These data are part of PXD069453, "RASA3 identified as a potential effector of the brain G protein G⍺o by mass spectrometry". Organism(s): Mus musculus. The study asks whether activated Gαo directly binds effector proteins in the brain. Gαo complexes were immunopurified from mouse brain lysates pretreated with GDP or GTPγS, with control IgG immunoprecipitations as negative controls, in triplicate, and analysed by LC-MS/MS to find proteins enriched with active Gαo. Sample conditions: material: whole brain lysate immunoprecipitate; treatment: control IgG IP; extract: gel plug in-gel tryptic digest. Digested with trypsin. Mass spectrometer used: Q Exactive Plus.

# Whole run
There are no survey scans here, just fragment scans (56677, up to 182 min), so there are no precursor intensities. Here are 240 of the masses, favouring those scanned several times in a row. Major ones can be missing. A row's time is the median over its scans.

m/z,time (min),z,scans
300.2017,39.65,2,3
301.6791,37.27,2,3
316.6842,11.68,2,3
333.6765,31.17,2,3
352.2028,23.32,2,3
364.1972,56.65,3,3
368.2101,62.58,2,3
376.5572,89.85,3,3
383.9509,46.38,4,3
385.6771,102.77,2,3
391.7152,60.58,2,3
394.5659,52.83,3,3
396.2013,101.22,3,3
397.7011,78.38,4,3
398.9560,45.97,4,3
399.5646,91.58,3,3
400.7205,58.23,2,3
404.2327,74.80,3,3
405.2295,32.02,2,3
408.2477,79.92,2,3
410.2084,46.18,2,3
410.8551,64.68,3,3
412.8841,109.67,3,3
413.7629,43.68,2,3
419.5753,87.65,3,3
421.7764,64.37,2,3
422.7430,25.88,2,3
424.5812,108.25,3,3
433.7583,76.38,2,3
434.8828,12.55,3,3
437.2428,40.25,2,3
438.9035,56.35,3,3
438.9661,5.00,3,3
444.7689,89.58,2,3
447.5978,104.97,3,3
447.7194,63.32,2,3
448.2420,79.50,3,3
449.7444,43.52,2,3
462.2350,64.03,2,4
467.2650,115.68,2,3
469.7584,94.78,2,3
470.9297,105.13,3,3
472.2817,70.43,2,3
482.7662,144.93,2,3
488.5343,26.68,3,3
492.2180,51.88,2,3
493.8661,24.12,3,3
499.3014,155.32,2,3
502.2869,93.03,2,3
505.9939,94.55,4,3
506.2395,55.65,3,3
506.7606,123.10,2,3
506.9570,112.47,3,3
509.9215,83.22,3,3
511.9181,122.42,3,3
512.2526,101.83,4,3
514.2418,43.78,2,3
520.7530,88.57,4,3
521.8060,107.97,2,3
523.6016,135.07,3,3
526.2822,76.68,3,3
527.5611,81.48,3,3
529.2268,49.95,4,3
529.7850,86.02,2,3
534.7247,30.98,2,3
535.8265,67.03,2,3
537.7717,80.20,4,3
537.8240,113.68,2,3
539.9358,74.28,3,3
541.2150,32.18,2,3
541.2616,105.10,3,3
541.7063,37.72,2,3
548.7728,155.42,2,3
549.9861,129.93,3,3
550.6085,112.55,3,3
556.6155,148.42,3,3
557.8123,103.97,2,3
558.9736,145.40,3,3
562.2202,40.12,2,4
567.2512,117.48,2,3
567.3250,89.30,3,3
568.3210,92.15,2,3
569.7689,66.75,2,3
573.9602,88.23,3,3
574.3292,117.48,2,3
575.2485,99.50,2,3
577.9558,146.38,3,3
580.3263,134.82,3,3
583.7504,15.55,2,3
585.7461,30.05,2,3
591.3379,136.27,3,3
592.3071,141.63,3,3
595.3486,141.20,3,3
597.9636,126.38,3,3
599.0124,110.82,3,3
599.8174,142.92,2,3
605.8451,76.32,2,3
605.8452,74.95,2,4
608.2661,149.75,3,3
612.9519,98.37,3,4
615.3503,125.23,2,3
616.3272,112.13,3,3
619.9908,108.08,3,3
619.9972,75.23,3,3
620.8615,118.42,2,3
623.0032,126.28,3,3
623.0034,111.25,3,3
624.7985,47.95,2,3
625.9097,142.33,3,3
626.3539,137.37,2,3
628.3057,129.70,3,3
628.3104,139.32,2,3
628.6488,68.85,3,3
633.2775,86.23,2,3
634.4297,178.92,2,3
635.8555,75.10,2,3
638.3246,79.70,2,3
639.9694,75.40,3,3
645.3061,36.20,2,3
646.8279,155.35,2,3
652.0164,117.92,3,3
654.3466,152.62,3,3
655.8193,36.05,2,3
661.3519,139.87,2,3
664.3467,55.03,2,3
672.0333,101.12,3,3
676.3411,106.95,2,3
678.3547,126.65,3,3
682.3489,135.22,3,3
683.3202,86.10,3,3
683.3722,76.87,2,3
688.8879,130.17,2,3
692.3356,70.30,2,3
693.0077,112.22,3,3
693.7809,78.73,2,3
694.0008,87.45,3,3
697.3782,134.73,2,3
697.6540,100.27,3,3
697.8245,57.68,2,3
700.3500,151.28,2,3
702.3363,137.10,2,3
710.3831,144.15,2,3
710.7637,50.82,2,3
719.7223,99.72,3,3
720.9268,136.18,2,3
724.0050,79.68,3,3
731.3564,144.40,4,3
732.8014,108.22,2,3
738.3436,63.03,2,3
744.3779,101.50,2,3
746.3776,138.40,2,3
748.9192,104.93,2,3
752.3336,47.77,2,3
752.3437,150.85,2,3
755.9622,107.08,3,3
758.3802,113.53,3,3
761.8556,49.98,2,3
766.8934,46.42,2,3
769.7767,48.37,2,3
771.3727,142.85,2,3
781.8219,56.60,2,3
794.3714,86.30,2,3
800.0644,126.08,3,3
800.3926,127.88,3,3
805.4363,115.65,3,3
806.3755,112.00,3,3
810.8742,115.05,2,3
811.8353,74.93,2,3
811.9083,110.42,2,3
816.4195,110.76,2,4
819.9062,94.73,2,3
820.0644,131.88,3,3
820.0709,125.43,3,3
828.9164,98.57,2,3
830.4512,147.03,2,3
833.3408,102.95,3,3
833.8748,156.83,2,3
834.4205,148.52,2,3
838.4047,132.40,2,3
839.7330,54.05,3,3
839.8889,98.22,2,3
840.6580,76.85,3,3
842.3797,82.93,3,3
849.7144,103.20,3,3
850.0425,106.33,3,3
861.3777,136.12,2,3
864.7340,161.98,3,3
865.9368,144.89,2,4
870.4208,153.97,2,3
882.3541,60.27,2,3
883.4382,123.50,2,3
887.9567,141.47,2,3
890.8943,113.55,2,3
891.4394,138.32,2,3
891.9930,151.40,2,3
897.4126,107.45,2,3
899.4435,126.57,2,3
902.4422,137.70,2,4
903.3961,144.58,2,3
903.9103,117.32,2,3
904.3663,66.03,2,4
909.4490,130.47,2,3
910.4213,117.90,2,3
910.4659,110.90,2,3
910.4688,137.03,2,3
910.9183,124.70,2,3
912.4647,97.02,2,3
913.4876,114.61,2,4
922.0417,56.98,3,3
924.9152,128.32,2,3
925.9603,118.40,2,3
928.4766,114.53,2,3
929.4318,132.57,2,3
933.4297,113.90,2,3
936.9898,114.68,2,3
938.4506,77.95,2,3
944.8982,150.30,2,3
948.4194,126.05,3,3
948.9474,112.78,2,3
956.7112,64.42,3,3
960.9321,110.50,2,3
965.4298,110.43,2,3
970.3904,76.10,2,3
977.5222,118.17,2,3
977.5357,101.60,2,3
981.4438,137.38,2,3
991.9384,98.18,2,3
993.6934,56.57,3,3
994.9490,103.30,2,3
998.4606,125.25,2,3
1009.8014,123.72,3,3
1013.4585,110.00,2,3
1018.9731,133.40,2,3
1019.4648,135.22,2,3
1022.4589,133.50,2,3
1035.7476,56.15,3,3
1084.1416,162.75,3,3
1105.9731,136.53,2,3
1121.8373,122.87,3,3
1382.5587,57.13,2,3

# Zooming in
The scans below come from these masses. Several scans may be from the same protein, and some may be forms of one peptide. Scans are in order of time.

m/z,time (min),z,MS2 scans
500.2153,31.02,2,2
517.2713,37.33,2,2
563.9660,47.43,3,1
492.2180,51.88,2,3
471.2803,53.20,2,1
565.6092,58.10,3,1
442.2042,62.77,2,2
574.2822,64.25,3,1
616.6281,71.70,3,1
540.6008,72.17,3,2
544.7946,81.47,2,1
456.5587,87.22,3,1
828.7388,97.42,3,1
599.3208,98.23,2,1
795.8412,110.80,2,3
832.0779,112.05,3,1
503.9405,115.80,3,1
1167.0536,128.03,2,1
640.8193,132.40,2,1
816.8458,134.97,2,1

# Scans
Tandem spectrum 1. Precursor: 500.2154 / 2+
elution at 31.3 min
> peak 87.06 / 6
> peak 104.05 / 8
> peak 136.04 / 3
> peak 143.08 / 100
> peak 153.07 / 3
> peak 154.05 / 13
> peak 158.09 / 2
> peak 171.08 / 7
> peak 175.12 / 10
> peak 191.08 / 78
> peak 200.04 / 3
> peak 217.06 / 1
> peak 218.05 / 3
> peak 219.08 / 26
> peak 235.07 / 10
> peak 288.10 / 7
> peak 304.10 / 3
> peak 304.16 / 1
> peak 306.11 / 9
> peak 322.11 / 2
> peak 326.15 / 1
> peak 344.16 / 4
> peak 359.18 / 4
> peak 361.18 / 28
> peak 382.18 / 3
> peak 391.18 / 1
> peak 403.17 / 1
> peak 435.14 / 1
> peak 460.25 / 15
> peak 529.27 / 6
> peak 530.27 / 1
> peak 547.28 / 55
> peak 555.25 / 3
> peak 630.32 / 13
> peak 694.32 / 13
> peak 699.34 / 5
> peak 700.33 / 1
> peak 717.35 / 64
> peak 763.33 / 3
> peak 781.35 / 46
Proposed sequence: SMSM(+15.99)SVGER
Posterior probability: 0.99
Alternative assignments: none found
Interpreted peaks:
> peak 87.06 / 6 = none
> peak 104.05 / 8 = M immonium
> peak 136.04 / 3 = none
> peak 143.08 / 100 = none
> peak 153.07 / 3 = none
> peak 154.05 / 13 = none
> peak 158.09 / 2 = y1-NH3
> peak 171.08 / 7 = none
> peak 175.12 / 10 = y1
> peak 191.08 / 78 = a2
> peak 200.04 / 3 = none
> peak 217.06 / 1 = internal SM(+15.99)-H2O
> peak 218.05 / 3 = none
> peak 219.08 / 26 = b2
> peak 235.07 / 10 = internal SM(+15.99)
> peak 288.10 / 7 = b3-H2O
> peak 304.10 / 3 = internal SM(+15.99)S-H2O
> peak 304.16 / 1 = y2
> peak 306.11 / 9 = b3
> peak 322.11 / 2 = internal SM(+15.99)S
> peak 326.15 / 1 = none
> peak 344.16 / 4 = y3-NH3
> peak 359.18 / 4 = y7-CH4SO^2
> peak 361.18 / 28 = y3
> peak 382.18 / 3 = y7-H2O^2
> peak 391.18 / 1 = y7^2
> peak 403.17 / 1 = none
> peak 435.14 / 1 = b4-H2O
> peak 460.25 / 15 = y4
> peak 529.27 / 6 = y5-H2O
> peak 530.27 / 1 = none
> peak 547.28 / 55 = y5
> peak 555.25 / 3 = none
> peak 630.32 / 13 = y6-CH4SO
> peak 694.32 / 13 = y6
> peak 699.34 / 5 = none
> peak 700.33 / 1 = none
> peak 717.35 / 64 = y7-CH4SO
> peak 763.33 / 3 = y7-H2O
> peak 781.35 / 46 = y7

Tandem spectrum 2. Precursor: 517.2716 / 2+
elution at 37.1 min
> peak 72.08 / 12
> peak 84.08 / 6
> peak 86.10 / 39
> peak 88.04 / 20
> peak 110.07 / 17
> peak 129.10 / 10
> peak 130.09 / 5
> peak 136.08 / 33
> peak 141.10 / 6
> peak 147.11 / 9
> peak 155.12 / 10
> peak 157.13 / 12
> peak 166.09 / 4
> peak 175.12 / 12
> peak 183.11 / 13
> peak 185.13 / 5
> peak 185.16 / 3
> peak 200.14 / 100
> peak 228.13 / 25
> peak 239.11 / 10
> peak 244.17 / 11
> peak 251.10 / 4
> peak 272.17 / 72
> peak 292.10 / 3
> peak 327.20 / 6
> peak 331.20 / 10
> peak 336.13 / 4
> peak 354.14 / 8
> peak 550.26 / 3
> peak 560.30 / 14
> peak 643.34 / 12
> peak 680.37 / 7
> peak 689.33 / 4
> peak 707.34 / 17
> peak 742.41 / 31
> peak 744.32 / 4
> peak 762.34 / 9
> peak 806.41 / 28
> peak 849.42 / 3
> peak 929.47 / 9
Proposed sequence: NIVM(+15.99)TQSPK
Posterior probability: 0.99
Alternative assignments: none found
Interpreted peaks:
> peak 72.08 / 12 = V immonium
> peak 84.08 / 6 = K-NH3 immonium
> peak 86.10 / 39 = L/I immonium
> peak 88.04 / 20 = none
> peak 110.07 / 17 = none
> peak 129.10 / 10 = y1-H2O
> peak 130.09 / 5 = y1-NH3
> peak 136.08 / 33 = none
> peak 141.10 / 6 = none
> peak 147.11 / 9 = y1
> peak 155.12 / 10 = none
> peak 157.13 / 12 = none
> peak 166.09 / 4 = none
> peak 175.12 / 12 = none
> peak 183.11 / 13 = none
> peak 185.13 / 5 = none
> peak 185.16 / 3 = none
> peak 200.14 / 100 = a2
> peak 228.13 / 25 = b2
> peak 239.11 / 10 = none
> peak 244.17 / 11 = y2
> peak 251.10 / 4 = none
> peak 272.17 / 72 = none
> peak 292.10 / 3 = none
> peak 327.20 / 6 = b3
> peak 331.20 / 10 = y3
> peak 336.13 / 4 = none
> peak 354.14 / 8 = none
> peak 550.26 / 3 = none
> peak 560.30 / 14 = y5
> peak 643.34 / 12 = y6-CH4SO
> peak 680.37 / 7 = none
> peak 689.33 / 4 = y6-H2O
> peak 707.34 / 17 = y6
> peak 742.41 / 31 = y7-CH4SO
> peak 744.32 / 4 = none
> peak 762.34 / 9 = none
> peak 806.41 / 28 = y7
> peak 849.42 / 3 = none
> peak 929.47 / 9 = none

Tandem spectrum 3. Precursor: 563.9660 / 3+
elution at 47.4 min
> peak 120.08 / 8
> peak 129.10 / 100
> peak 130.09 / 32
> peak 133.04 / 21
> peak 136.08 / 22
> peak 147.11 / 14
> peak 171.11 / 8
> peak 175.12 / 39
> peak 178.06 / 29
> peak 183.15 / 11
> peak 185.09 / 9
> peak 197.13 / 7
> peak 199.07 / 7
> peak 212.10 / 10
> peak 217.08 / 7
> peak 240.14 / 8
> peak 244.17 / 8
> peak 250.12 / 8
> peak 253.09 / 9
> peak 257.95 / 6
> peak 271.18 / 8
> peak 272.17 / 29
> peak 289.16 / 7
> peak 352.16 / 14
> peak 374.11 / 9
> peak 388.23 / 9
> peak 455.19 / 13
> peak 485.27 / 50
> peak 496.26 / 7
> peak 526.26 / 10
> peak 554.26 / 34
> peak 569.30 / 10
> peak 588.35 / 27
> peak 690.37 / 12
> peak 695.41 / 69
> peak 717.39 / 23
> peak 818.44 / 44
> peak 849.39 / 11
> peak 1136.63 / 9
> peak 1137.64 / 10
Proposed sequence: TTDHVPSEKPLPSGPK
Posterior probability: 0.90
Alternative assignments: none found
Interpreted peaks:
> peak 120.08 / 8 = none
> peak 129.10 / 100 = y1-H2O
> peak 130.09 / 32 = y1-NH3
> peak 133.04 / 21 = none
> peak 136.08 / 22 = none
> peak 147.11 / 14 = y1
> peak 171.11 / 8 = none
> peak 175.12 / 39 = none
> peak 178.06 / 29 = none
> peak 183.15 / 11 = none
> peak 185.09 / 9 = b2-H2O
> peak 197.13 / 7 = none
> peak 199.07 / 7 = none
> peak 212.10 / 10 = none
> peak 217.08 / 7 = none
> peak 240.14 / 8 = none
> peak 244.17 / 8 = y2
> peak 250.12 / 8 = none
> peak 253.09 / 9 = none
> peak 257.95 / 6 = none
> peak 271.18 / 8 = none
> peak 272.17 / 29 = none
> peak 289.16 / 7 = none
> peak 352.16 / 14 = internal DHV
> peak 374.11 / 9 = none
> peak 388.23 / 9 = none
> peak 455.19 / 13 = b4
> peak 485.27 / 50 = y5
> peak 496.26 / 7 = none
> peak 526.26 / 10 = a5
> peak 554.26 / 34 = b5
> peak 569.30 / 10 = none
> peak 588.35 / 27 = none
> peak 690.37 / 12 = none
> peak 695.41 / 69 = y7
> peak 717.39 / 23 = none
> peak 818.44 / 44 = none
> peak 849.39 / 11 = none
> peak 1136.63 / 9 = y11
> peak 1137.64 / 10 = y11 13C

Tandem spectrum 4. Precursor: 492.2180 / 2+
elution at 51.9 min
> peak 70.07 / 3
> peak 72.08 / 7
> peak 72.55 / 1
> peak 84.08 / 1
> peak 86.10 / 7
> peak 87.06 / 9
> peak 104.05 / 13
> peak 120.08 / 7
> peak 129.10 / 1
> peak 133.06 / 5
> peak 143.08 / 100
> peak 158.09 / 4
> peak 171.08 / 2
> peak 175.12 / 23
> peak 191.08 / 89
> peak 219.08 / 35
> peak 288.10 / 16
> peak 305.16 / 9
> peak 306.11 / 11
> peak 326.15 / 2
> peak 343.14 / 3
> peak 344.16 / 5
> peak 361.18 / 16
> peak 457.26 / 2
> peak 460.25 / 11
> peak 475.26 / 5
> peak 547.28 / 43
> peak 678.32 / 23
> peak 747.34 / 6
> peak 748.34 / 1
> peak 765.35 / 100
Relative to scan 1, this peptide measures about 15.99 Da lighter. Shared peaks include scan 1's b2, b3, y1, y3, y4 and y5. Shifted by that mass: that scan's y6 to 678.32, y7 to 765.35.
Proposed sequence: SMSMSVGER
Posterior probability: 0.99
Alternative assignments: none found
Interpreted peaks:
> peak 70.07 / 3 = none
> peak 72.08 / 7 = V immonium
> peak 72.55 / 1 = none
> peak 84.08 / 1 = none
> peak 86.10 / 7 = none
> peak 87.06 / 9 = none
> peak 104.05 / 13 = M immonium
> peak 120.08 / 7 = none
> peak 129.10 / 1 = none
> peak 133.06 / 5 = none
> peak 143.08 / 100 = none
> peak 158.09 / 4 = y1-NH3
> peak 171.08 / 2 = none
> peak 175.12 / 23 = y1
> peak 191.08 / 89 = a2
> peak 219.08 / 35 = b2
> peak 288.10 / 16 = b3-H2O
> peak 305.16 / 9 = none
> peak 306.11 / 11 = b3
> peak 326.15 / 2 = none
> peak 343.14 / 3 = none
> peak 344.16 / 5 = y3-NH3
> peak 361.18 / 16 = y3
> peak 457.26 / 2 = none
> peak 460.25 / 11 = y4
> peak 475.26 / 5 = none
> peak 547.28 / 43 = y5
> peak 678.32 / 23 = y6
> peak 747.34 / 6 = y7-H2O
> peak 748.34 / 1 = none
> peak 765.35 / 100 = y7

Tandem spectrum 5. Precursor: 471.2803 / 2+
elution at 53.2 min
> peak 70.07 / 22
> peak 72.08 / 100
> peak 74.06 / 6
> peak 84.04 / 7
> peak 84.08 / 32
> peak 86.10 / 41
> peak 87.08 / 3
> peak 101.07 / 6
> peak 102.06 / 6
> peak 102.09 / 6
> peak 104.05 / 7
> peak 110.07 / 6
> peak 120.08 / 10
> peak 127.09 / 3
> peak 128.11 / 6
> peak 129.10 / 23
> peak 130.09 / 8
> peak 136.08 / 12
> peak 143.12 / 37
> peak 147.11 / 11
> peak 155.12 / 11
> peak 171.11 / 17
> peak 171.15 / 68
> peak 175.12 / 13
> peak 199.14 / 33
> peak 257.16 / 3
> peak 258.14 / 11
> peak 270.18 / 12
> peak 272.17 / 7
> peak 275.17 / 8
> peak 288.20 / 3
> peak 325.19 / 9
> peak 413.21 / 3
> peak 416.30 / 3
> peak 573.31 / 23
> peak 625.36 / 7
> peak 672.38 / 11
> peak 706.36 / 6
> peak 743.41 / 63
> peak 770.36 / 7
Proposed sequence: VVAVNNIGR
Posterior probability: 0.99
Alternative assignments: none found
Interpreted peaks:
> peak 70.07 / 22 = none
> peak 72.08 / 100 = V immonium
> peak 74.06 / 6 = none
> peak 84.04 / 7 = none
> peak 84.08 / 32 = none
> peak 86.10 / 41 = L/I immonium
> peak 87.08 / 3 = none
> peak 101.07 / 6 = none
> peak 102.06 / 6 = none
> peak 102.09 / 6 = none
> peak 104.05 / 7 = none
> peak 110.07 / 6 = none
> peak 120.08 / 10 = none
> peak 127.09 / 3 = none
> peak 128.11 / 6 = none
> peak 129.10 / 23 = none
> peak 130.09 / 8 = none
> peak 136.08 / 12 = none
> peak 143.12 / 37 = internal VA-CO
> peak 147.11 / 11 = none
> peak 155.12 / 11 = none
> peak 171.11 / 17 = internal VA
> peak 171.15 / 68 = a2
> peak 175.12 / 13 = y1
> peak 199.14 / 33 = b2
> peak 257.16 / 3 = none
> peak 258.14 / 11 = none
> peak 270.18 / 12 = b3
> peak 272.17 / 7 = none
> peak 275.17 / 8 = none
> peak 288.20 / 3 = none
> peak 325.19 / 9 = none
> peak 413.21 / 3 = none
> peak 416.30 / 3 = none
> peak 573.31 / 23 = y5
> peak 625.36 / 7 = none
> peak 672.38 / 11 = y6
> peak 706.36 / 6 = none
> peak 743.41 / 63 = y7
> peak 770.36 / 7 = none

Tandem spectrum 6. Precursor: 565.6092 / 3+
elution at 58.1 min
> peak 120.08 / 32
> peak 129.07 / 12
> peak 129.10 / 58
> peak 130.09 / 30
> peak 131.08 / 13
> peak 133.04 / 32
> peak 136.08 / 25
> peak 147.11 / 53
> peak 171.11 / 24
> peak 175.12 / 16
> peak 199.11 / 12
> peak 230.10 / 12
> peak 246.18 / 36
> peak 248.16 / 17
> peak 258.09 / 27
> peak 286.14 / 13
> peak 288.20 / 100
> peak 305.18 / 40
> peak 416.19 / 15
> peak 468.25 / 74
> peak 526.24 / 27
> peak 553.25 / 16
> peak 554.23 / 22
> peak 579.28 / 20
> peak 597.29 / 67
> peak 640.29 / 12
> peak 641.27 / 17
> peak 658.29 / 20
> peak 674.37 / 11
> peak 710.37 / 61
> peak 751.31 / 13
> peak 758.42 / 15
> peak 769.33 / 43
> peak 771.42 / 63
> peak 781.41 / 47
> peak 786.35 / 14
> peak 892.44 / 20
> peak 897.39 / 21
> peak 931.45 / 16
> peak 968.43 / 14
Proposed sequence: QGTFHSQQALEYGTK
Posterior probability: 0.99
Alternative assignments: none found
Interpreted peaks:
> peak 120.08 / 32 = F immonium
> peak 129.07 / 12 = none
> peak 129.10 / 58 = y1-H2O
> peak 130.09 / 30 = y1-NH3
> peak 131.08 / 13 = none
> peak 133.04 / 32 = none
> peak 136.08 / 25 = Y immonium
> peak 147.11 / 53 = y1
> peak 171.11 / 24 = none
> peak 175.12 / 16 = none
> peak 199.11 / 12 = none
> peak 230.10 / 12 = none
> peak 246.18 / 36 = none
> peak 248.16 / 17 = y2
> peak 258.09 / 27 = none
> peak 286.14 / 13 = b5^2
> peak 288.20 / 100 = none
> peak 305.18 / 40 = y3
> peak 416.19 / 15 = b4-H2O
> peak 468.25 / 74 = y4
> peak 526.24 / 27 = none
> peak 553.25 / 16 = b5-H2O
> peak 554.23 / 22 = b5-NH3
> peak 579.28 / 20 = y5-H2O
> peak 597.29 / 67 = y5
> peak 640.29 / 12 = b6-H2O
> peak 641.27 / 17 = b6-NH3
> peak 658.29 / 20 = b6
> peak 674.37 / 11 = none
> peak 710.37 / 61 = y6
> peak 751.31 / 13 = none
> peak 758.42 / 15 = none
> peak 769.33 / 43 = b7-NH3
> peak 771.42 / 63 = none
> peak 781.41 / 47 = y7
> peak 786.35 / 14 = b7
> peak 892.44 / 20 = y8-NH3
> peak 897.39 / 21 = b8-NH3
> peak 931.45 / 16 = none
> peak 968.43 / 14 = b9-NH3

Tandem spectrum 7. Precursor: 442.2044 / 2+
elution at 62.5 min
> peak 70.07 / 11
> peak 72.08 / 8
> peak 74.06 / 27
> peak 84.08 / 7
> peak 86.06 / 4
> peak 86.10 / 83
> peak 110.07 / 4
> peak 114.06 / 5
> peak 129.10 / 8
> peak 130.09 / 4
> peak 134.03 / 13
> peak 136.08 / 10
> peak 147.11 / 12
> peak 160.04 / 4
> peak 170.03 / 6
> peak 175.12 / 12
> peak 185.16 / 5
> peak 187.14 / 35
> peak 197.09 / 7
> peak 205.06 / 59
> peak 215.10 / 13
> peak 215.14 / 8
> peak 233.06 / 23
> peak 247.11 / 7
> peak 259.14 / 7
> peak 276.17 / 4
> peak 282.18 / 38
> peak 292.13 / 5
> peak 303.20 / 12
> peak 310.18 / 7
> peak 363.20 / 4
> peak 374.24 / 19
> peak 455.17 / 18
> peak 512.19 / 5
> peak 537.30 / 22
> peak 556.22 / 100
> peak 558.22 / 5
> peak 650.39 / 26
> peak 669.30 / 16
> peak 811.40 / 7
Proposed sequence: no peptide assigned

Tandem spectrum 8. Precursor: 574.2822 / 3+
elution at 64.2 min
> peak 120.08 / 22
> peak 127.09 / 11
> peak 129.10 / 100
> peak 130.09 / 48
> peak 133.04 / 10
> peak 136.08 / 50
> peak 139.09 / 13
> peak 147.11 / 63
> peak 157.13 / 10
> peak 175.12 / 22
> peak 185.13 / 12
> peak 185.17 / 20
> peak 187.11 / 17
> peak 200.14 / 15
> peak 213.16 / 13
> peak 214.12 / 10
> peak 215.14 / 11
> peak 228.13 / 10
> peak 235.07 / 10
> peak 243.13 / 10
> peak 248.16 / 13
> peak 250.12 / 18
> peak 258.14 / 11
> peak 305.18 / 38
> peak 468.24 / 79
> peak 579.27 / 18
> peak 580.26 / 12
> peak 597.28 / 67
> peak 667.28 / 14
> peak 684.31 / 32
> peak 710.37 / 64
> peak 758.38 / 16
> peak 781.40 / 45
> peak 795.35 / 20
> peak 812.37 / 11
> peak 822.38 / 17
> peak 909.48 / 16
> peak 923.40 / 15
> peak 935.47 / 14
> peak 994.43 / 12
Against scan 6, the neutral mass is about 26.02 Da heavier. Shared peaks include that scan's y1, y2, y3, y4, y6 and y7. Shifted by that mass: that scan's b6 to 684.31, b7 to 812.37.
Proposed sequence: (+26.02)-QGTFHSQQALEYGTK
Posterior probability: 0.60
Alternative assignments: other (0.40)
Interpreted peaks:
> peak 120.08 / 22 = F immonium
> peak 127.09 / 11 = a1
> peak 129.10 / 100 = y1-H2O
> peak 130.09 / 48 = y1-NH3
> peak 133.04 / 10 = none
> peak 136.08 / 50 = Y immonium
> peak 139.09 / 13 = none
> peak 147.11 / 63 = y1
> peak 157.13 / 10 = internal AL-CO
> peak 175.12 / 22 = none
> peak 185.13 / 12 = internal AL
> peak 185.17 / 20 = none
> peak 187.11 / 17 = none
> peak 200.14 / 15 = none
> peak 213.16 / 13 = none
> peak 214.12 / 10 = none
> peak 215.14 / 11 = internal LE-CO
> peak 228.13 / 10 = none
> peak 235.07 / 10 = none
> peak 243.13 / 10 = internal LE
> peak 248.16 / 13 = y2
> peak 250.12 / 18 = none
> peak 258.14 / 11 = none
> peak 305.18 / 38 = y3
> peak 468.24 / 79 = y4
> peak 579.27 / 18 = b5-H2O
> peak 580.26 / 12 = b5-NH3
> peak 597.28 / 67 = b5
> peak 667.28 / 14 = b6-NH3
> peak 684.31 / 32 = b6
> peak 710.37 / 64 = y6
> peak 758.38 / 16 = none
> peak 781.40 / 45 = y7
> peak 795.35 / 20 = b7-NH3
> peak 812.37 / 11 = b7
> peak 822.38 / 17 = none
> peak 909.48 / 16 = y8
> peak 923.40 / 15 = b8-NH3
> peak 935.47 / 14 = none
> peak 994.43 / 12 = b9-NH3

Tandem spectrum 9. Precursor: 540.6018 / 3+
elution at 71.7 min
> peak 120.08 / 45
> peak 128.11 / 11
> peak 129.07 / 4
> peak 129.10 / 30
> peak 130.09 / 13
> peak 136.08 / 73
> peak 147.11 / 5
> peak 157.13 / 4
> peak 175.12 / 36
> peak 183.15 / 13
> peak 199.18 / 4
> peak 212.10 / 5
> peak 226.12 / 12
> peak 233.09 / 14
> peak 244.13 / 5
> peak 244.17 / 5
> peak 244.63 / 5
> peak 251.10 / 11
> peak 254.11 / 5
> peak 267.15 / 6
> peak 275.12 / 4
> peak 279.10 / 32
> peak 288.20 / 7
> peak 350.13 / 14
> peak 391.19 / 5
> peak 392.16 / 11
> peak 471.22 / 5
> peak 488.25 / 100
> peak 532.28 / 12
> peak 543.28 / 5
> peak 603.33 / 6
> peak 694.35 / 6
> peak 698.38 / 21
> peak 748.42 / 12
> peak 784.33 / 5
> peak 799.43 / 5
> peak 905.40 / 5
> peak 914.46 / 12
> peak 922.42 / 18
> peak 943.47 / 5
Proposed sequence: YDAIDKDTPIPTDR
Posterior probability: 0.99
Alternative assignments: none found
Interpreted peaks:
> peak 120.08 / 45 = none
> peak 128.11 / 11 = none
> peak 129.07 / 4 = none
> peak 129.10 / 30 = none
> peak 130.09 / 13 = none
> peak 136.08 / 73 = Y immonium
> peak 147.11 / 5 = none
> peak 157.13 / 4 = none
> peak 175.12 / 36 = y1
> peak 183.15 / 13 = none
> peak 199.18 / 4 = none
> peak 212.10 / 5 = none
> peak 226.12 / 12 = none
> peak 233.09 / 14 = none
> peak 244.13 / 5 = internal DK
> peak 244.17 / 5 = none
> peak 244.63 / 5 = y4^2
> peak 251.10 / 11 = a2
> peak 254.11 / 5 = none
> peak 267.15 / 6 = none
> peak 275.12 / 4 = none
> peak 279.10 / 32 = b2
> peak 288.20 / 7 = none
> peak 350.13 / 14 = b3
> peak 391.19 / 5 = y3
> peak 392.16 / 11 = none
> peak 471.22 / 5 = y4-NH3
> peak 488.25 / 100 = y4
> peak 532.28 / 12 = none
> peak 543.28 / 5 = none
> peak 603.33 / 6 = none
> peak 694.35 / 6 = none
> peak 698.38 / 21 = y6
> peak 748.42 / 12 = none
> peak 784.33 / 5 = none
> peak 799.43 / 5 = y7
> peak 905.40 / 5 = none
> peak 914.46 / 12 = y8
> peak 922.42 / 18 = b8
> peak 943.47 / 5 = none

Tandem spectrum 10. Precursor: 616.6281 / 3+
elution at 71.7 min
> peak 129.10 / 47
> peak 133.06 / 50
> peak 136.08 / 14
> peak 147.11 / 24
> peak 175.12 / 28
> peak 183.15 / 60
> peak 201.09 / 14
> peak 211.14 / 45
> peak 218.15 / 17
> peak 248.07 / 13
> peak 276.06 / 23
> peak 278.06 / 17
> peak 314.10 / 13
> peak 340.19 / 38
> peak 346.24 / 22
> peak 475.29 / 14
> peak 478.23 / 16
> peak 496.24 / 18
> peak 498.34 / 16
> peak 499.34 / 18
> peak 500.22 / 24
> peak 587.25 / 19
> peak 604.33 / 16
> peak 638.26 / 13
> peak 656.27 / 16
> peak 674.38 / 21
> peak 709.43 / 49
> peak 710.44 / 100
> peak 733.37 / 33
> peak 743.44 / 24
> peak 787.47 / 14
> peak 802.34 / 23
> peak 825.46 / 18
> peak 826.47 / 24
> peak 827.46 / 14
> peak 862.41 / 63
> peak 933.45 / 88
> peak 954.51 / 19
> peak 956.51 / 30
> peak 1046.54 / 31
Proposed sequence: no confident match

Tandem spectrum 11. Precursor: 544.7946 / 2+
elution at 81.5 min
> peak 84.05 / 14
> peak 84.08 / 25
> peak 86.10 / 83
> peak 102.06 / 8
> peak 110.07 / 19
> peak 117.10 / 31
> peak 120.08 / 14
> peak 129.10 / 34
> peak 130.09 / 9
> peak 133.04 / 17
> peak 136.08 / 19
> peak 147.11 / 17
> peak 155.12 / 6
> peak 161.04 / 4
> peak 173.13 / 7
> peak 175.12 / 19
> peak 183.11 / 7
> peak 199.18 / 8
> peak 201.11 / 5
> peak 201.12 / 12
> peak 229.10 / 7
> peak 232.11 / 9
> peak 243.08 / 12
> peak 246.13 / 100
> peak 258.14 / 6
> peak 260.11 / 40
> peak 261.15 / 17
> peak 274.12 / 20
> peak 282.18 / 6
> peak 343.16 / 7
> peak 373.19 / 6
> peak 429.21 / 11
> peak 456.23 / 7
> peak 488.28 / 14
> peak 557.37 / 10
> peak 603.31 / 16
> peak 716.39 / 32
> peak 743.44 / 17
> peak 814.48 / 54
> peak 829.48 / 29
Proposed sequence: VC(+57.02)ILDGGINK
Posterior probability: 0.99
Alternative assignments: none found
Interpreted peaks:
> peak 84.05 / 14 = none
> peak 84.08 / 25 = K-NH3 immonium
> peak 86.10 / 83 = L/I immonium
> peak 102.06 / 8 = none
> peak 110.07 / 19 = none
> peak 117.10 / 31 = none
> peak 120.08 / 14 = none
> peak 129.10 / 34 = y1-H2O
> peak 130.09 / 9 = y1-NH3
> peak 133.04 / 17 = C(cam) immonium
> peak 136.08 / 19 = none
> peak 147.11 / 17 = y1
> peak 155.12 / 6 = none
> peak 161.04 / 4 = none
> peak 173.13 / 7 = none
> peak 175.12 / 19 = none
> peak 183.11 / 7 = none
> peak 199.18 / 8 = none
> peak 201.11 / 5 = none
> peak 201.12 / 12 = none
> peak 229.10 / 7 = none
> peak 232.11 / 9 = a2
> peak 243.08 / 12 = none
> peak 246.13 / 100 = none
> peak 258.14 / 6 = none
> peak 260.11 / 40 = b2
> peak 261.15 / 17 = y2
> peak 274.12 / 20 = none
> peak 282.18 / 6 = none
> peak 343.16 / 7 = internal LDGG
> peak 373.19 / 6 = b3
> peak 429.21 / 11 = none
> peak 456.23 / 7 = none
> peak 488.28 / 14 = y5
> peak 557.37 / 10 = none
> peak 603.31 / 16 = y6
> peak 716.39 / 32 = y7
> peak 743.44 / 17 = none
> peak 814.48 / 54 = none
> peak 829.48 / 29 = y8

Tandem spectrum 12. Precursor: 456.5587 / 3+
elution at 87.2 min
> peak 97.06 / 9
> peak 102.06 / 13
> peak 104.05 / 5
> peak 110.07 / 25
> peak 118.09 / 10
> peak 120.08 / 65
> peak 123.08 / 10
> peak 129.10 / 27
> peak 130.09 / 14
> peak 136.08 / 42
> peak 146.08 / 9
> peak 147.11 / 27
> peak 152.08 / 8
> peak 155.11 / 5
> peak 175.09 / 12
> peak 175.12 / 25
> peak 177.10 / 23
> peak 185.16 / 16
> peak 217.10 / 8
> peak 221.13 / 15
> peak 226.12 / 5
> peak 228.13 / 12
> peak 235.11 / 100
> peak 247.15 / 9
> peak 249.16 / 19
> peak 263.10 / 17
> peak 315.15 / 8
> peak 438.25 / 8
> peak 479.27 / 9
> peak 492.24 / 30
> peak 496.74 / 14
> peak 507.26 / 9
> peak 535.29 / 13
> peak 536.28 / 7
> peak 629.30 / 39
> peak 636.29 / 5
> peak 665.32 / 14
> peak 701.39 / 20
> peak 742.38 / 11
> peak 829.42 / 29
Proposed sequence: DFIYSLHSTER
Posterior probability: 0.99
Alternative assignments: none found
Interpreted peaks:
> peak 97.06 / 9 = none
> peak 102.06 / 13 = E immonium
> peak 104.05 / 5 = none
> peak 110.07 / 25 = H immonium
> peak 118.09 / 10 = none
> peak 120.08 / 65 = F immonium
> peak 123.08 / 10 = none
> peak 129.10 / 27 = none
> peak 130.09 / 14 = none
> peak 136.08 / 42 = Y immonium
> peak 146.08 / 9 = none
> peak 147.11 / 27 = none
> peak 152.08 / 8 = none
> peak 155.11 / 5 = none
> peak 175.09 / 12 = none
> peak 175.12 / 25 = y1
> peak 177.10 / 23 = none
> peak 185.16 / 16 = none
> peak 217.10 / 8 = none
> peak 221.13 / 15 = none
> peak 226.12 / 5 = none
> peak 228.13 / 12 = none
> peak 235.11 / 100 = a2
> peak 247.15 / 9 = none
> peak 249.16 / 19 = none
> peak 263.10 / 17 = b2
> peak 315.15 / 8 = y5^2
> peak 438.25 / 8 = none
> peak 479.27 / 9 = none
> peak 492.24 / 30 = y4
> peak 496.74 / 14 = y8^2
> peak 507.26 / 9 = none
> peak 535.29 / 13 = none
> peak 536.28 / 7 = none
> peak 629.30 / 39 = y5
> peak 636.29 / 5 = none
> peak 665.32 / 14 = none
> peak 701.39 / 20 = none
> peak 742.38 / 11 = y6
> peak 829.42 / 29 = y7

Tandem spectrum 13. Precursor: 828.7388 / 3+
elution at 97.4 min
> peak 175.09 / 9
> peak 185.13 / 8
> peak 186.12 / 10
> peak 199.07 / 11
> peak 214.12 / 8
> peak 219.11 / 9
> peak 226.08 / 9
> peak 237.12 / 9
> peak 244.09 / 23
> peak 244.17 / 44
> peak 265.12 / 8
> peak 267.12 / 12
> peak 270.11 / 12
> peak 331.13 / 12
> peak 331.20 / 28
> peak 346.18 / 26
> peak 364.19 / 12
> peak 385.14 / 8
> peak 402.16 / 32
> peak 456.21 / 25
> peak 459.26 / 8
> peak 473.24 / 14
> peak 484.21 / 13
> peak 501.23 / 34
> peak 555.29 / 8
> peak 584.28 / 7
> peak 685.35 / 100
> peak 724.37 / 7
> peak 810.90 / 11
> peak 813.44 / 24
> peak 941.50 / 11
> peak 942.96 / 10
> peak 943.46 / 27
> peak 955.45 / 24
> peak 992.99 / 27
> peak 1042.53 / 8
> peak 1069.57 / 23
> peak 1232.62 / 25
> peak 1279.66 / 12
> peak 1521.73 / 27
Proposed sequence: ASENVVTYVSW(+15.99)YQQKPEQSPK
Posterior probability: 0.75
Alternative assignments: other (0.25)
Interpreted peaks:
> peak 175.09 / 9 = none
> peak 185.13 / 8 = none
> peak 186.12 / 10 = internal NV-CO
> peak 199.07 / 11 = none
> peak 214.12 / 8 = internal NV
> peak 219.11 / 9 = none
> peak 226.08 / 9 = internal EN-H2O
> peak 237.12 / 9 = internal TY-CO
> peak 244.09 / 23 = internal EN
> peak 244.17 / 44 = y2
> peak 265.12 / 8 = internal TY
> peak 267.12 / 12 = none
> peak 270.11 / 12 = b3-H2O
> peak 331.13 / 12 = internal SEN
> peak 331.20 / 28 = y3
> peak 346.18 / 26 = internal VTY-H2O
> peak 364.19 / 12 = internal VTY
> peak 385.14 / 8 = b4-NH3
> peak 402.16 / 32 = b4
> peak 456.21 / 25 = none
> peak 459.26 / 8 = y4
> peak 473.24 / 14 = a5
> peak 484.21 / 13 = b5-NH3
> peak 501.23 / 34 = b5
> peak 555.29 / 8 = none
> peak 584.28 / 7 = none
> peak 685.35 / 100 = y6
> peak 724.37 / 7 = none
> peak 810.90 / 11 = y13^2
> peak 813.44 / 24 = y7
> peak 941.50 / 11 = y8
> peak 942.96 / 10 = y15^2
> peak 943.46 / 27 = none
> peak 955.45 / 24 = none
> peak 992.99 / 27 = none
> peak 1042.53 / 8 = none
> peak 1069.57 / 23 = y9
> peak 1232.62 / 25 = y10
> peak 1279.66 / 12 = none
> peak 1521.73 / 27 = y12

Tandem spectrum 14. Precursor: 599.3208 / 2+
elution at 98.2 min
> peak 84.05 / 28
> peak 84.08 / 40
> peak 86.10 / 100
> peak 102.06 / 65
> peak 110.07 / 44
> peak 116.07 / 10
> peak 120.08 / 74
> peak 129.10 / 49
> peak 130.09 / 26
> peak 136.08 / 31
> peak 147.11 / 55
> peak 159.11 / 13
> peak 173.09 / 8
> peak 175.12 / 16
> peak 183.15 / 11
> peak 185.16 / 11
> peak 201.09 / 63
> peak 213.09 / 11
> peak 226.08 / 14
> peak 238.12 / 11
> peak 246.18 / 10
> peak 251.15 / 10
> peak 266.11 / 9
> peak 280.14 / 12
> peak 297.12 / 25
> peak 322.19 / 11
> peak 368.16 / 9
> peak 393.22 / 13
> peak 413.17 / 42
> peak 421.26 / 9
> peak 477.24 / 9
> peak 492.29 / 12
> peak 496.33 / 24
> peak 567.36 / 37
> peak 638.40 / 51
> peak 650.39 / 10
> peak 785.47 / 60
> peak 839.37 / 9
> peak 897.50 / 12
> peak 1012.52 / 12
Proposed sequence: (-17.03)-QTAEFAAHLVK
Posterior probability: 0.90
Alternative assignments: none found
Interpreted peaks:
> peak 84.05 / 28 = a1
> peak 84.08 / 40 = K-NH3 immonium
> peak 86.10 / 100 = L/I immonium
> peak 102.06 / 65 = E immonium
> peak 110.07 / 44 = H immonium
> peak 116.07 / 10 = none
> peak 120.08 / 74 = F immonium
> peak 129.10 / 49 = y1-H2O
> peak 130.09 / 26 = y1-NH3
> peak 136.08 / 31 = none
> peak 147.11 / 55 = y1
> peak 159.11 / 13 = none
> peak 173.09 / 8 = internal TA
> peak 175.12 / 16 = none
> peak 183.15 / 11 = none
> peak 185.16 / 11 = none
> peak 201.09 / 63 = internal AE
> peak 213.09 / 11 = b2
> peak 226.08 / 14 = none
> peak 238.12 / 11 = none
> peak 246.18 / 10 = y2
> peak 251.15 / 10 = internal HL
> peak 266.11 / 9 = b3-H2O
> peak 280.14 / 12 = internal AAH
> peak 297.12 / 25 = none
> peak 322.19 / 11 = internal AHL
> peak 368.16 / 9 = none
> peak 393.22 / 13 = internal AAHL
> peak 413.17 / 42 = b4
> peak 421.26 / 9 = internal AHLV
> peak 477.24 / 9 = none
> peak 492.29 / 12 = none
> peak 496.33 / 24 = y4
> peak 567.36 / 37 = y5
> peak 638.40 / 51 = y6
> peak 650.39 / 10 = none
> peak 785.47 / 60 = y7
> peak 839.37 / 9 = b8
> peak 897.50 / 12 = y8-NH3
> peak 1012.52 / 12 = none

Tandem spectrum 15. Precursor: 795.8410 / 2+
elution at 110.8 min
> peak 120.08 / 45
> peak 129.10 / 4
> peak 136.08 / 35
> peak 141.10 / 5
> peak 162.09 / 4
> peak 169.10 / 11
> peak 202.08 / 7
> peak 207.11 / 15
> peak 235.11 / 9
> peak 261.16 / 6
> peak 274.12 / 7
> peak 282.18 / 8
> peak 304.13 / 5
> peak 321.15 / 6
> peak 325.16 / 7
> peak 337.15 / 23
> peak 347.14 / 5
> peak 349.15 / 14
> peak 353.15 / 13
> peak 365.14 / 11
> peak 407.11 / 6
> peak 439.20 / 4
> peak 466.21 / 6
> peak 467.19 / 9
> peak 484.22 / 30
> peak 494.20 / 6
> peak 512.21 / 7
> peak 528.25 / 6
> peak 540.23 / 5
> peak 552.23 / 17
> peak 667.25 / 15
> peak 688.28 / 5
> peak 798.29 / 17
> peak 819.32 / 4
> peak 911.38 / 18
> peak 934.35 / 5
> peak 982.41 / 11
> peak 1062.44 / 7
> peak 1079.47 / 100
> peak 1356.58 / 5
Proposed sequence: FSGGYPALMDC(+57.02)MNK
Posterior probability: 0.99
Alternative assignments: none found
Interpreted peaks:
> peak 120.08 / 45 = F immonium
> peak 129.10 / 4 = y1-H2O
> peak 136.08 / 35 = Y immonium
> peak 141.10 / 5 = internal PA-CO
> peak 162.09 / 4 = none
> peak 169.10 / 11 = internal PA
> peak 202.08 / 7 = internal SGG
> peak 207.11 / 15 = a2
> peak 235.11 / 9 = b2
> peak 261.16 / 6 = y2
> peak 274.12 / 7 = b3-H2O
> peak 282.18 / 8 = internal PAL
> peak 304.13 / 5 = none
> peak 321.15 / 6 = a4
> peak 325.16 / 7 = none
> peak 337.15 / 23 = none
> peak 347.14 / 5 = none
> peak 349.15 / 14 = b4
> peak 353.15 / 13 = none
> peak 365.14 / 11 = internal SGGY
> peak 407.11 / 6 = internal MDC(+57.02)
> peak 439.20 / 4 = none
> peak 466.21 / 6 = none
> peak 467.19 / 9 = none
> peak 484.22 / 30 = a5
> peak 494.20 / 6 = b5-H2O
> peak 512.21 / 7 = b5
> peak 528.25 / 6 = internal PALMD
> peak 540.23 / 5 = y9^2
> peak 552.23 / 17 = y4
> peak 667.25 / 15 = y5
> peak 688.28 / 5 = internal PALMDC(+57.02)
> peak 798.29 / 17 = y6
> peak 819.32 / 4 = none
> peak 911.38 / 18 = y7
> peak 934.35 / 5 = none
> peak 982.41 / 11 = y8
> peak 1062.44 / 7 = y9-NH3
> peak 1079.47 / 100 = y9
> peak 1356.58 / 5 = y12

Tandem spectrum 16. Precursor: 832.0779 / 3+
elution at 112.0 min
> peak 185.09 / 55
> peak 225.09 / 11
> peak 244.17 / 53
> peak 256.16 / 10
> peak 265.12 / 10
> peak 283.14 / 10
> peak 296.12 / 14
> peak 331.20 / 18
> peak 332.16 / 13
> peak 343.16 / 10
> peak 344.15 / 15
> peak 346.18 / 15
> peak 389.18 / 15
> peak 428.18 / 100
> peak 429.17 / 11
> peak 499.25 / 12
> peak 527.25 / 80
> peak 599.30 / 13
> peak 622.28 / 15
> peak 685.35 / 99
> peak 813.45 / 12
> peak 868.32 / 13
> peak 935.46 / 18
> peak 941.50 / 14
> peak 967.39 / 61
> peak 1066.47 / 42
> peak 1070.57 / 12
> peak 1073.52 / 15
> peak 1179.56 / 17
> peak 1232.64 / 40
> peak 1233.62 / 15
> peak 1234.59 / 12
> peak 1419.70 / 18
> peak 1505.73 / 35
Proposed sequence: (+26.02)-ASENVVTYVSWYQQKPEQSPK
Posterior probability: 0.90
Alternative assignments: none found
Interpreted peaks:
> peak 185.09 / 55 = b2
> peak 225.09 / 11 = none
> peak 244.17 / 53 = y2
> peak 256.16 / 10 = none
> peak 265.12 / 10 = internal TY
> peak 283.14 / 10 = none
> peak 296.12 / 14 = b3-H2O
> peak 331.20 / 18 = y3
> peak 332.16 / 13 = none
> peak 343.16 / 10 = internal ENV
> peak 344.15 / 15 = none
> peak 346.18 / 15 = none
> peak 389.18 / 15 = none
> peak 428.18 / 100 = b4
> peak 429.17 / 11 = none
> peak 499.25 / 12 = a5
> peak 527.25 / 80 = b5
> peak 599.30 / 13 = none
> peak 622.28 / 15 = none
> peak 685.35 / 99 = y6
> peak 813.45 / 12 = y7
> peak 868.32 / 13 = none
> peak 935.46 / 18 = none
> peak 941.50 / 14 = y8
> peak 967.39 / 61 = none
> peak 1066.47 / 42 = none
> peak 1070.57 / 12 = none
> peak 1073.52 / 15 = b18-H2O^2
> peak 1179.56 / 17 = none
> peak 1232.64 / 40 = y10
> peak 1233.62 / 15 = none
> peak 1234.59 / 12 = none
> peak 1419.70 / 18 = none
> peak 1505.73 / 35 = y12

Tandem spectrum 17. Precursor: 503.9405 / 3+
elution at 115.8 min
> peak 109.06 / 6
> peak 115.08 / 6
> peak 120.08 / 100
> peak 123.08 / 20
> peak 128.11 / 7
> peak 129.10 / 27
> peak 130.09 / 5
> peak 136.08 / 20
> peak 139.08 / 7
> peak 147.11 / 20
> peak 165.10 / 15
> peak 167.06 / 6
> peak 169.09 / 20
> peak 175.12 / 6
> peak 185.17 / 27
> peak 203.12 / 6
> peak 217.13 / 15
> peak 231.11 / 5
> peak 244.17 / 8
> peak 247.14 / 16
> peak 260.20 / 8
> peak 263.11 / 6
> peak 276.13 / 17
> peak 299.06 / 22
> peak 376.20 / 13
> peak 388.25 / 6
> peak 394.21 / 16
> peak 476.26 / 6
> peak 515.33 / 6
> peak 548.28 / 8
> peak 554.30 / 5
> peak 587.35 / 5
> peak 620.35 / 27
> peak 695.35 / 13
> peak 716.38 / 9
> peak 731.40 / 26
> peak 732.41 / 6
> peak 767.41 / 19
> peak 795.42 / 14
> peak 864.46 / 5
Proposed sequence: (+42.01)-THLPGFVEQAGALK
Posterior probability: 0.85
Alternative assignments: other (0.15)
Interpreted peaks:
> peak 109.06 / 6 = none
> peak 115.08 / 6 = none
> peak 120.08 / 100 = F immonium
> peak 123.08 / 20 = none
> peak 128.11 / 7 = none
> peak 129.10 / 27 = y1-H2O
> peak 130.09 / 5 = y1-NH3
> peak 136.08 / 20 = none
> peak 139.08 / 7 = none
> peak 147.11 / 20 = y1
> peak 165.10 / 15 = none
> peak 167.06 / 6 = none
> peak 169.09 / 20 = none
> peak 175.12 / 6 = none
> peak 185.17 / 27 = none
> peak 203.12 / 6 = none
> peak 217.13 / 15 = none
> peak 231.11 / 5 = none
> peak 244.17 / 8 = none
> peak 247.14 / 16 = none
> peak 260.20 / 8 = y2
> peak 263.11 / 6 = b2-H2O
> peak 276.13 / 17 = none
> peak 299.06 / 22 = none
> peak 376.20 / 13 = b3-H2O
> peak 388.25 / 6 = y4
> peak 394.21 / 16 = b3
> peak 476.26 / 6 = none
> peak 515.33 / 6 = none
> peak 548.28 / 8 = b5
> peak 554.30 / 5 = none
> peak 587.35 / 5 = y6
> peak 620.35 / 27 = none
> peak 695.35 / 13 = b6
> peak 716.38 / 9 = y7
> peak 731.40 / 26 = none
> peak 732.41 / 6 = none
> peak 767.41 / 19 = none
> peak 795.42 / 14 = none
> peak 864.46 / 5 = none

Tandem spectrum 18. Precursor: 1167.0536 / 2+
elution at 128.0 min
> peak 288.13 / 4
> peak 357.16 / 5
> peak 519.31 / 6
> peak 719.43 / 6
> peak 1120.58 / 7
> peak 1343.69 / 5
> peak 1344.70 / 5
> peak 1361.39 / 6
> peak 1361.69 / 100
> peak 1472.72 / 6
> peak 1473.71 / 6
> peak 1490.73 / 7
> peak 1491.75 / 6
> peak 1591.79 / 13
Proposed sequence: FASYC(+57.02)LTEPGSGSDAASLLTSAK
Posterior probability: 0.90
Alternative assignments: none found
Interpreted peaks:
> peak 288.13 / 4 = b3-H2O
> peak 357.16 / 5 = none
> peak 519.31 / 6 = y5
> peak 719.43 / 6 = y7
> peak 1120.58 / 7 = y12
> peak 1343.69 / 5 = y15-H2O
> peak 1344.70 / 5 = y15-H2O 13C
> peak 1361.39 / 6 = none
> peak 1361.69 / 100 = y15
> peak 1472.72 / 6 = y16-H2O
> peak 1473.71 / 6 = y16-NH3
> peak 1490.73 / 7 = y16
> peak 1491.75 / 6 = none
> peak 1591.79 / 13 = y17

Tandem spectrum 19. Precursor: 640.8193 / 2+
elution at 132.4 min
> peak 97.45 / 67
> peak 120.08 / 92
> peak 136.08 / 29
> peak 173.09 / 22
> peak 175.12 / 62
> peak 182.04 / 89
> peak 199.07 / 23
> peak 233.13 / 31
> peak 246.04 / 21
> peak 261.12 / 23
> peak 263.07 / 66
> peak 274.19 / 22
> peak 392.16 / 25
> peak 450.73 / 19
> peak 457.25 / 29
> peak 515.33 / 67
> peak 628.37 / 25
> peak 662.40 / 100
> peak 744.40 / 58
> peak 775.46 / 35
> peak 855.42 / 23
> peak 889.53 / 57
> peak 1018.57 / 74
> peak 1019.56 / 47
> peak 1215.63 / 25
Proposed sequence: DM(+15.99)ENLFQLVR
Posterior probability: 0.99
Alternative assignments: none found
Interpreted peaks:
> peak 97.45 / 67 = none
> peak 120.08 / 92 = F immonium
> peak 136.08 / 29 = none
> peak 173.09 / 22 = none
> peak 175.12 / 62 = y1
> peak 182.04 / 89 = none
> peak 199.07 / 23 = b2-CH4SO
> peak 233.13 / 31 = none
> peak 246.04 / 21 = none
> peak 261.12 / 23 = none
> peak 263.07 / 66 = b2
> peak 274.19 / 22 = y2
> peak 392.16 / 25 = none
> peak 450.73 / 19 = none
> peak 457.25 / 29 = none
> peak 515.33 / 67 = y4
> peak 628.37 / 25 = none
> peak 662.40 / 100 = y5
> peak 744.40 / 58 = none
> peak 775.46 / 35 = none
> peak 855.42 / 23 = none
> peak 889.53 / 57 = y7
> peak 1018.57 / 74 = y8
> peak 1019.56 / 47 = none
> peak 1215.63 / 25 = none

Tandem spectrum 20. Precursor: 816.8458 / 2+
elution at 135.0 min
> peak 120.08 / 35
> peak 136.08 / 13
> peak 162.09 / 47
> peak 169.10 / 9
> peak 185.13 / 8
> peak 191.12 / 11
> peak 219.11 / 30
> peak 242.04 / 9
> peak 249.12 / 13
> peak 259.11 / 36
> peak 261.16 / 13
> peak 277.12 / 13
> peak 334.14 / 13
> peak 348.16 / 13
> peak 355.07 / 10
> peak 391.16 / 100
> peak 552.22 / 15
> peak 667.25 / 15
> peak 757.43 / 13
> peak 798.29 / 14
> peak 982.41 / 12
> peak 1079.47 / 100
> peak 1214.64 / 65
Relative to scan 15, the neutral mass is about 42.01 Da heavier. Shared peaks include scan 15's y2, y4, y5, y6, y8 and y9. Shifted by that mass: that scan's b2 to 277.12, b4 to 391.16.
Proposed sequence: (+42.01)-FSGGYPALMDC(+57.02)MNK
Posterior probability: 0.90
Alternative assignments: none found
Interpreted peaks:
> peak 120.08 / 35 = F immonium
> peak 136.08 / 13 = Y immonium
> peak 162.09 / 47 = a1
> peak 169.10 / 9 = internal PA
> peak 185.13 / 8 = internal AL
> peak 191.12 / 11 = none
> peak 219.11 / 30 = none
> peak 242.04 / 9 = none
> peak 249.12 / 13 = a2
> peak 259.11 / 36 = b2-H2O
> peak 261.16 / 13 = y2
> peak 277.12 / 13 = b2
> peak 334.14 / 13 = b3
> peak 348.16 / 13 = none
> peak 355.07 / 10 = none
> peak 391.16 / 100 = b4
> peak 552.22 / 15 = y4
> peak 667.25 / 15 = y5
> peak 757.43 / 13 = none
> peak 798.29 / 14 = y6
> peak 982.41 / 12 = y8
> peak 1079.47 / 100 = y9
> peak 1214.64 / 65 = none

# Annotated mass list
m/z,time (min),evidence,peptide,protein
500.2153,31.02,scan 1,SMSM(+15.99)SVGER,Ig kappa chain V-V region MOPC 21 (P01634)
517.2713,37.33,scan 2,NIVM(+15.99)TQSPK,Ig kappa chain V-V region MOPC 21 (P01634)
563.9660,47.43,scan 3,TTDHVPSEKPLPSGPK,Tbck
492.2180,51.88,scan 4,SMSMSVGER,Ig kappa chain V-V region MOPC 21 (P01634)
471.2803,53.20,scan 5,VVAVNNIGR,Ptprd
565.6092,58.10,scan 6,QGTFHSQQALEYGTK,Suclg1
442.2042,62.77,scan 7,not assigned,-
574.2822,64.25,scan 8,(+26.02)-QGTFHSQQALEYGTK (uncertain),"Suclg1, if the peptide is right"
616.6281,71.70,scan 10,not assigned,-
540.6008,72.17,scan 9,YDAIDKDTPIPTDR,Tbck
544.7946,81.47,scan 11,VC(+57.02)ILDGGINK,Tbck
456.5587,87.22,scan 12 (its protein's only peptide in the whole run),DFIYSLHSTER,Tmem65 (rests on one peptide)
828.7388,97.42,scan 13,ASENVVTYVSW(+15.99)YQQKPEQSPK (uncertain),"Ig kappa chain V-V region MOPC 21 (P01634), if the peptide is right"
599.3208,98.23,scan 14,(-17.03)-QTAEFAAHLVK,Tbck
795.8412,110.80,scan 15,FSGGYPALMDC(+57.02)MNK,Nipsnap1
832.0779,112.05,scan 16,(+26.02)-ASENVVTYVSWYQQKPEQSPK,Ig kappa chain V-V region MOPC 21 (P01634)
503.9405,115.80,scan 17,(+42.01)-THLPGFVEQAGALK,Prdx5
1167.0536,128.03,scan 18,FASYC(+57.02)LTEPGSGSDAASLLTSAK,Acad8
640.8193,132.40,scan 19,DM(+15.99)ENLFQLVR,Naxd
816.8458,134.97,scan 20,(+42.01)-FSGGYPALMDC(+57.02)MNK,Nipsnap1

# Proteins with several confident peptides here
- Scans 1, 2, 4 and 16: 3 peptides of Ig kappa chain V-V region MOPC 21 (P01634). These scans cover residues 30-47 and 54-74 of its 136 residues. Scan 13 may belong here too.
- Scans 3, 9, 11 and 14: 4 peptides of TBC domain-containing protein kinase-like protein (Tbck, Q8BM85). These scans cover residues 169-184, 490-503, 854-864 and 870-879 of its 893 residues.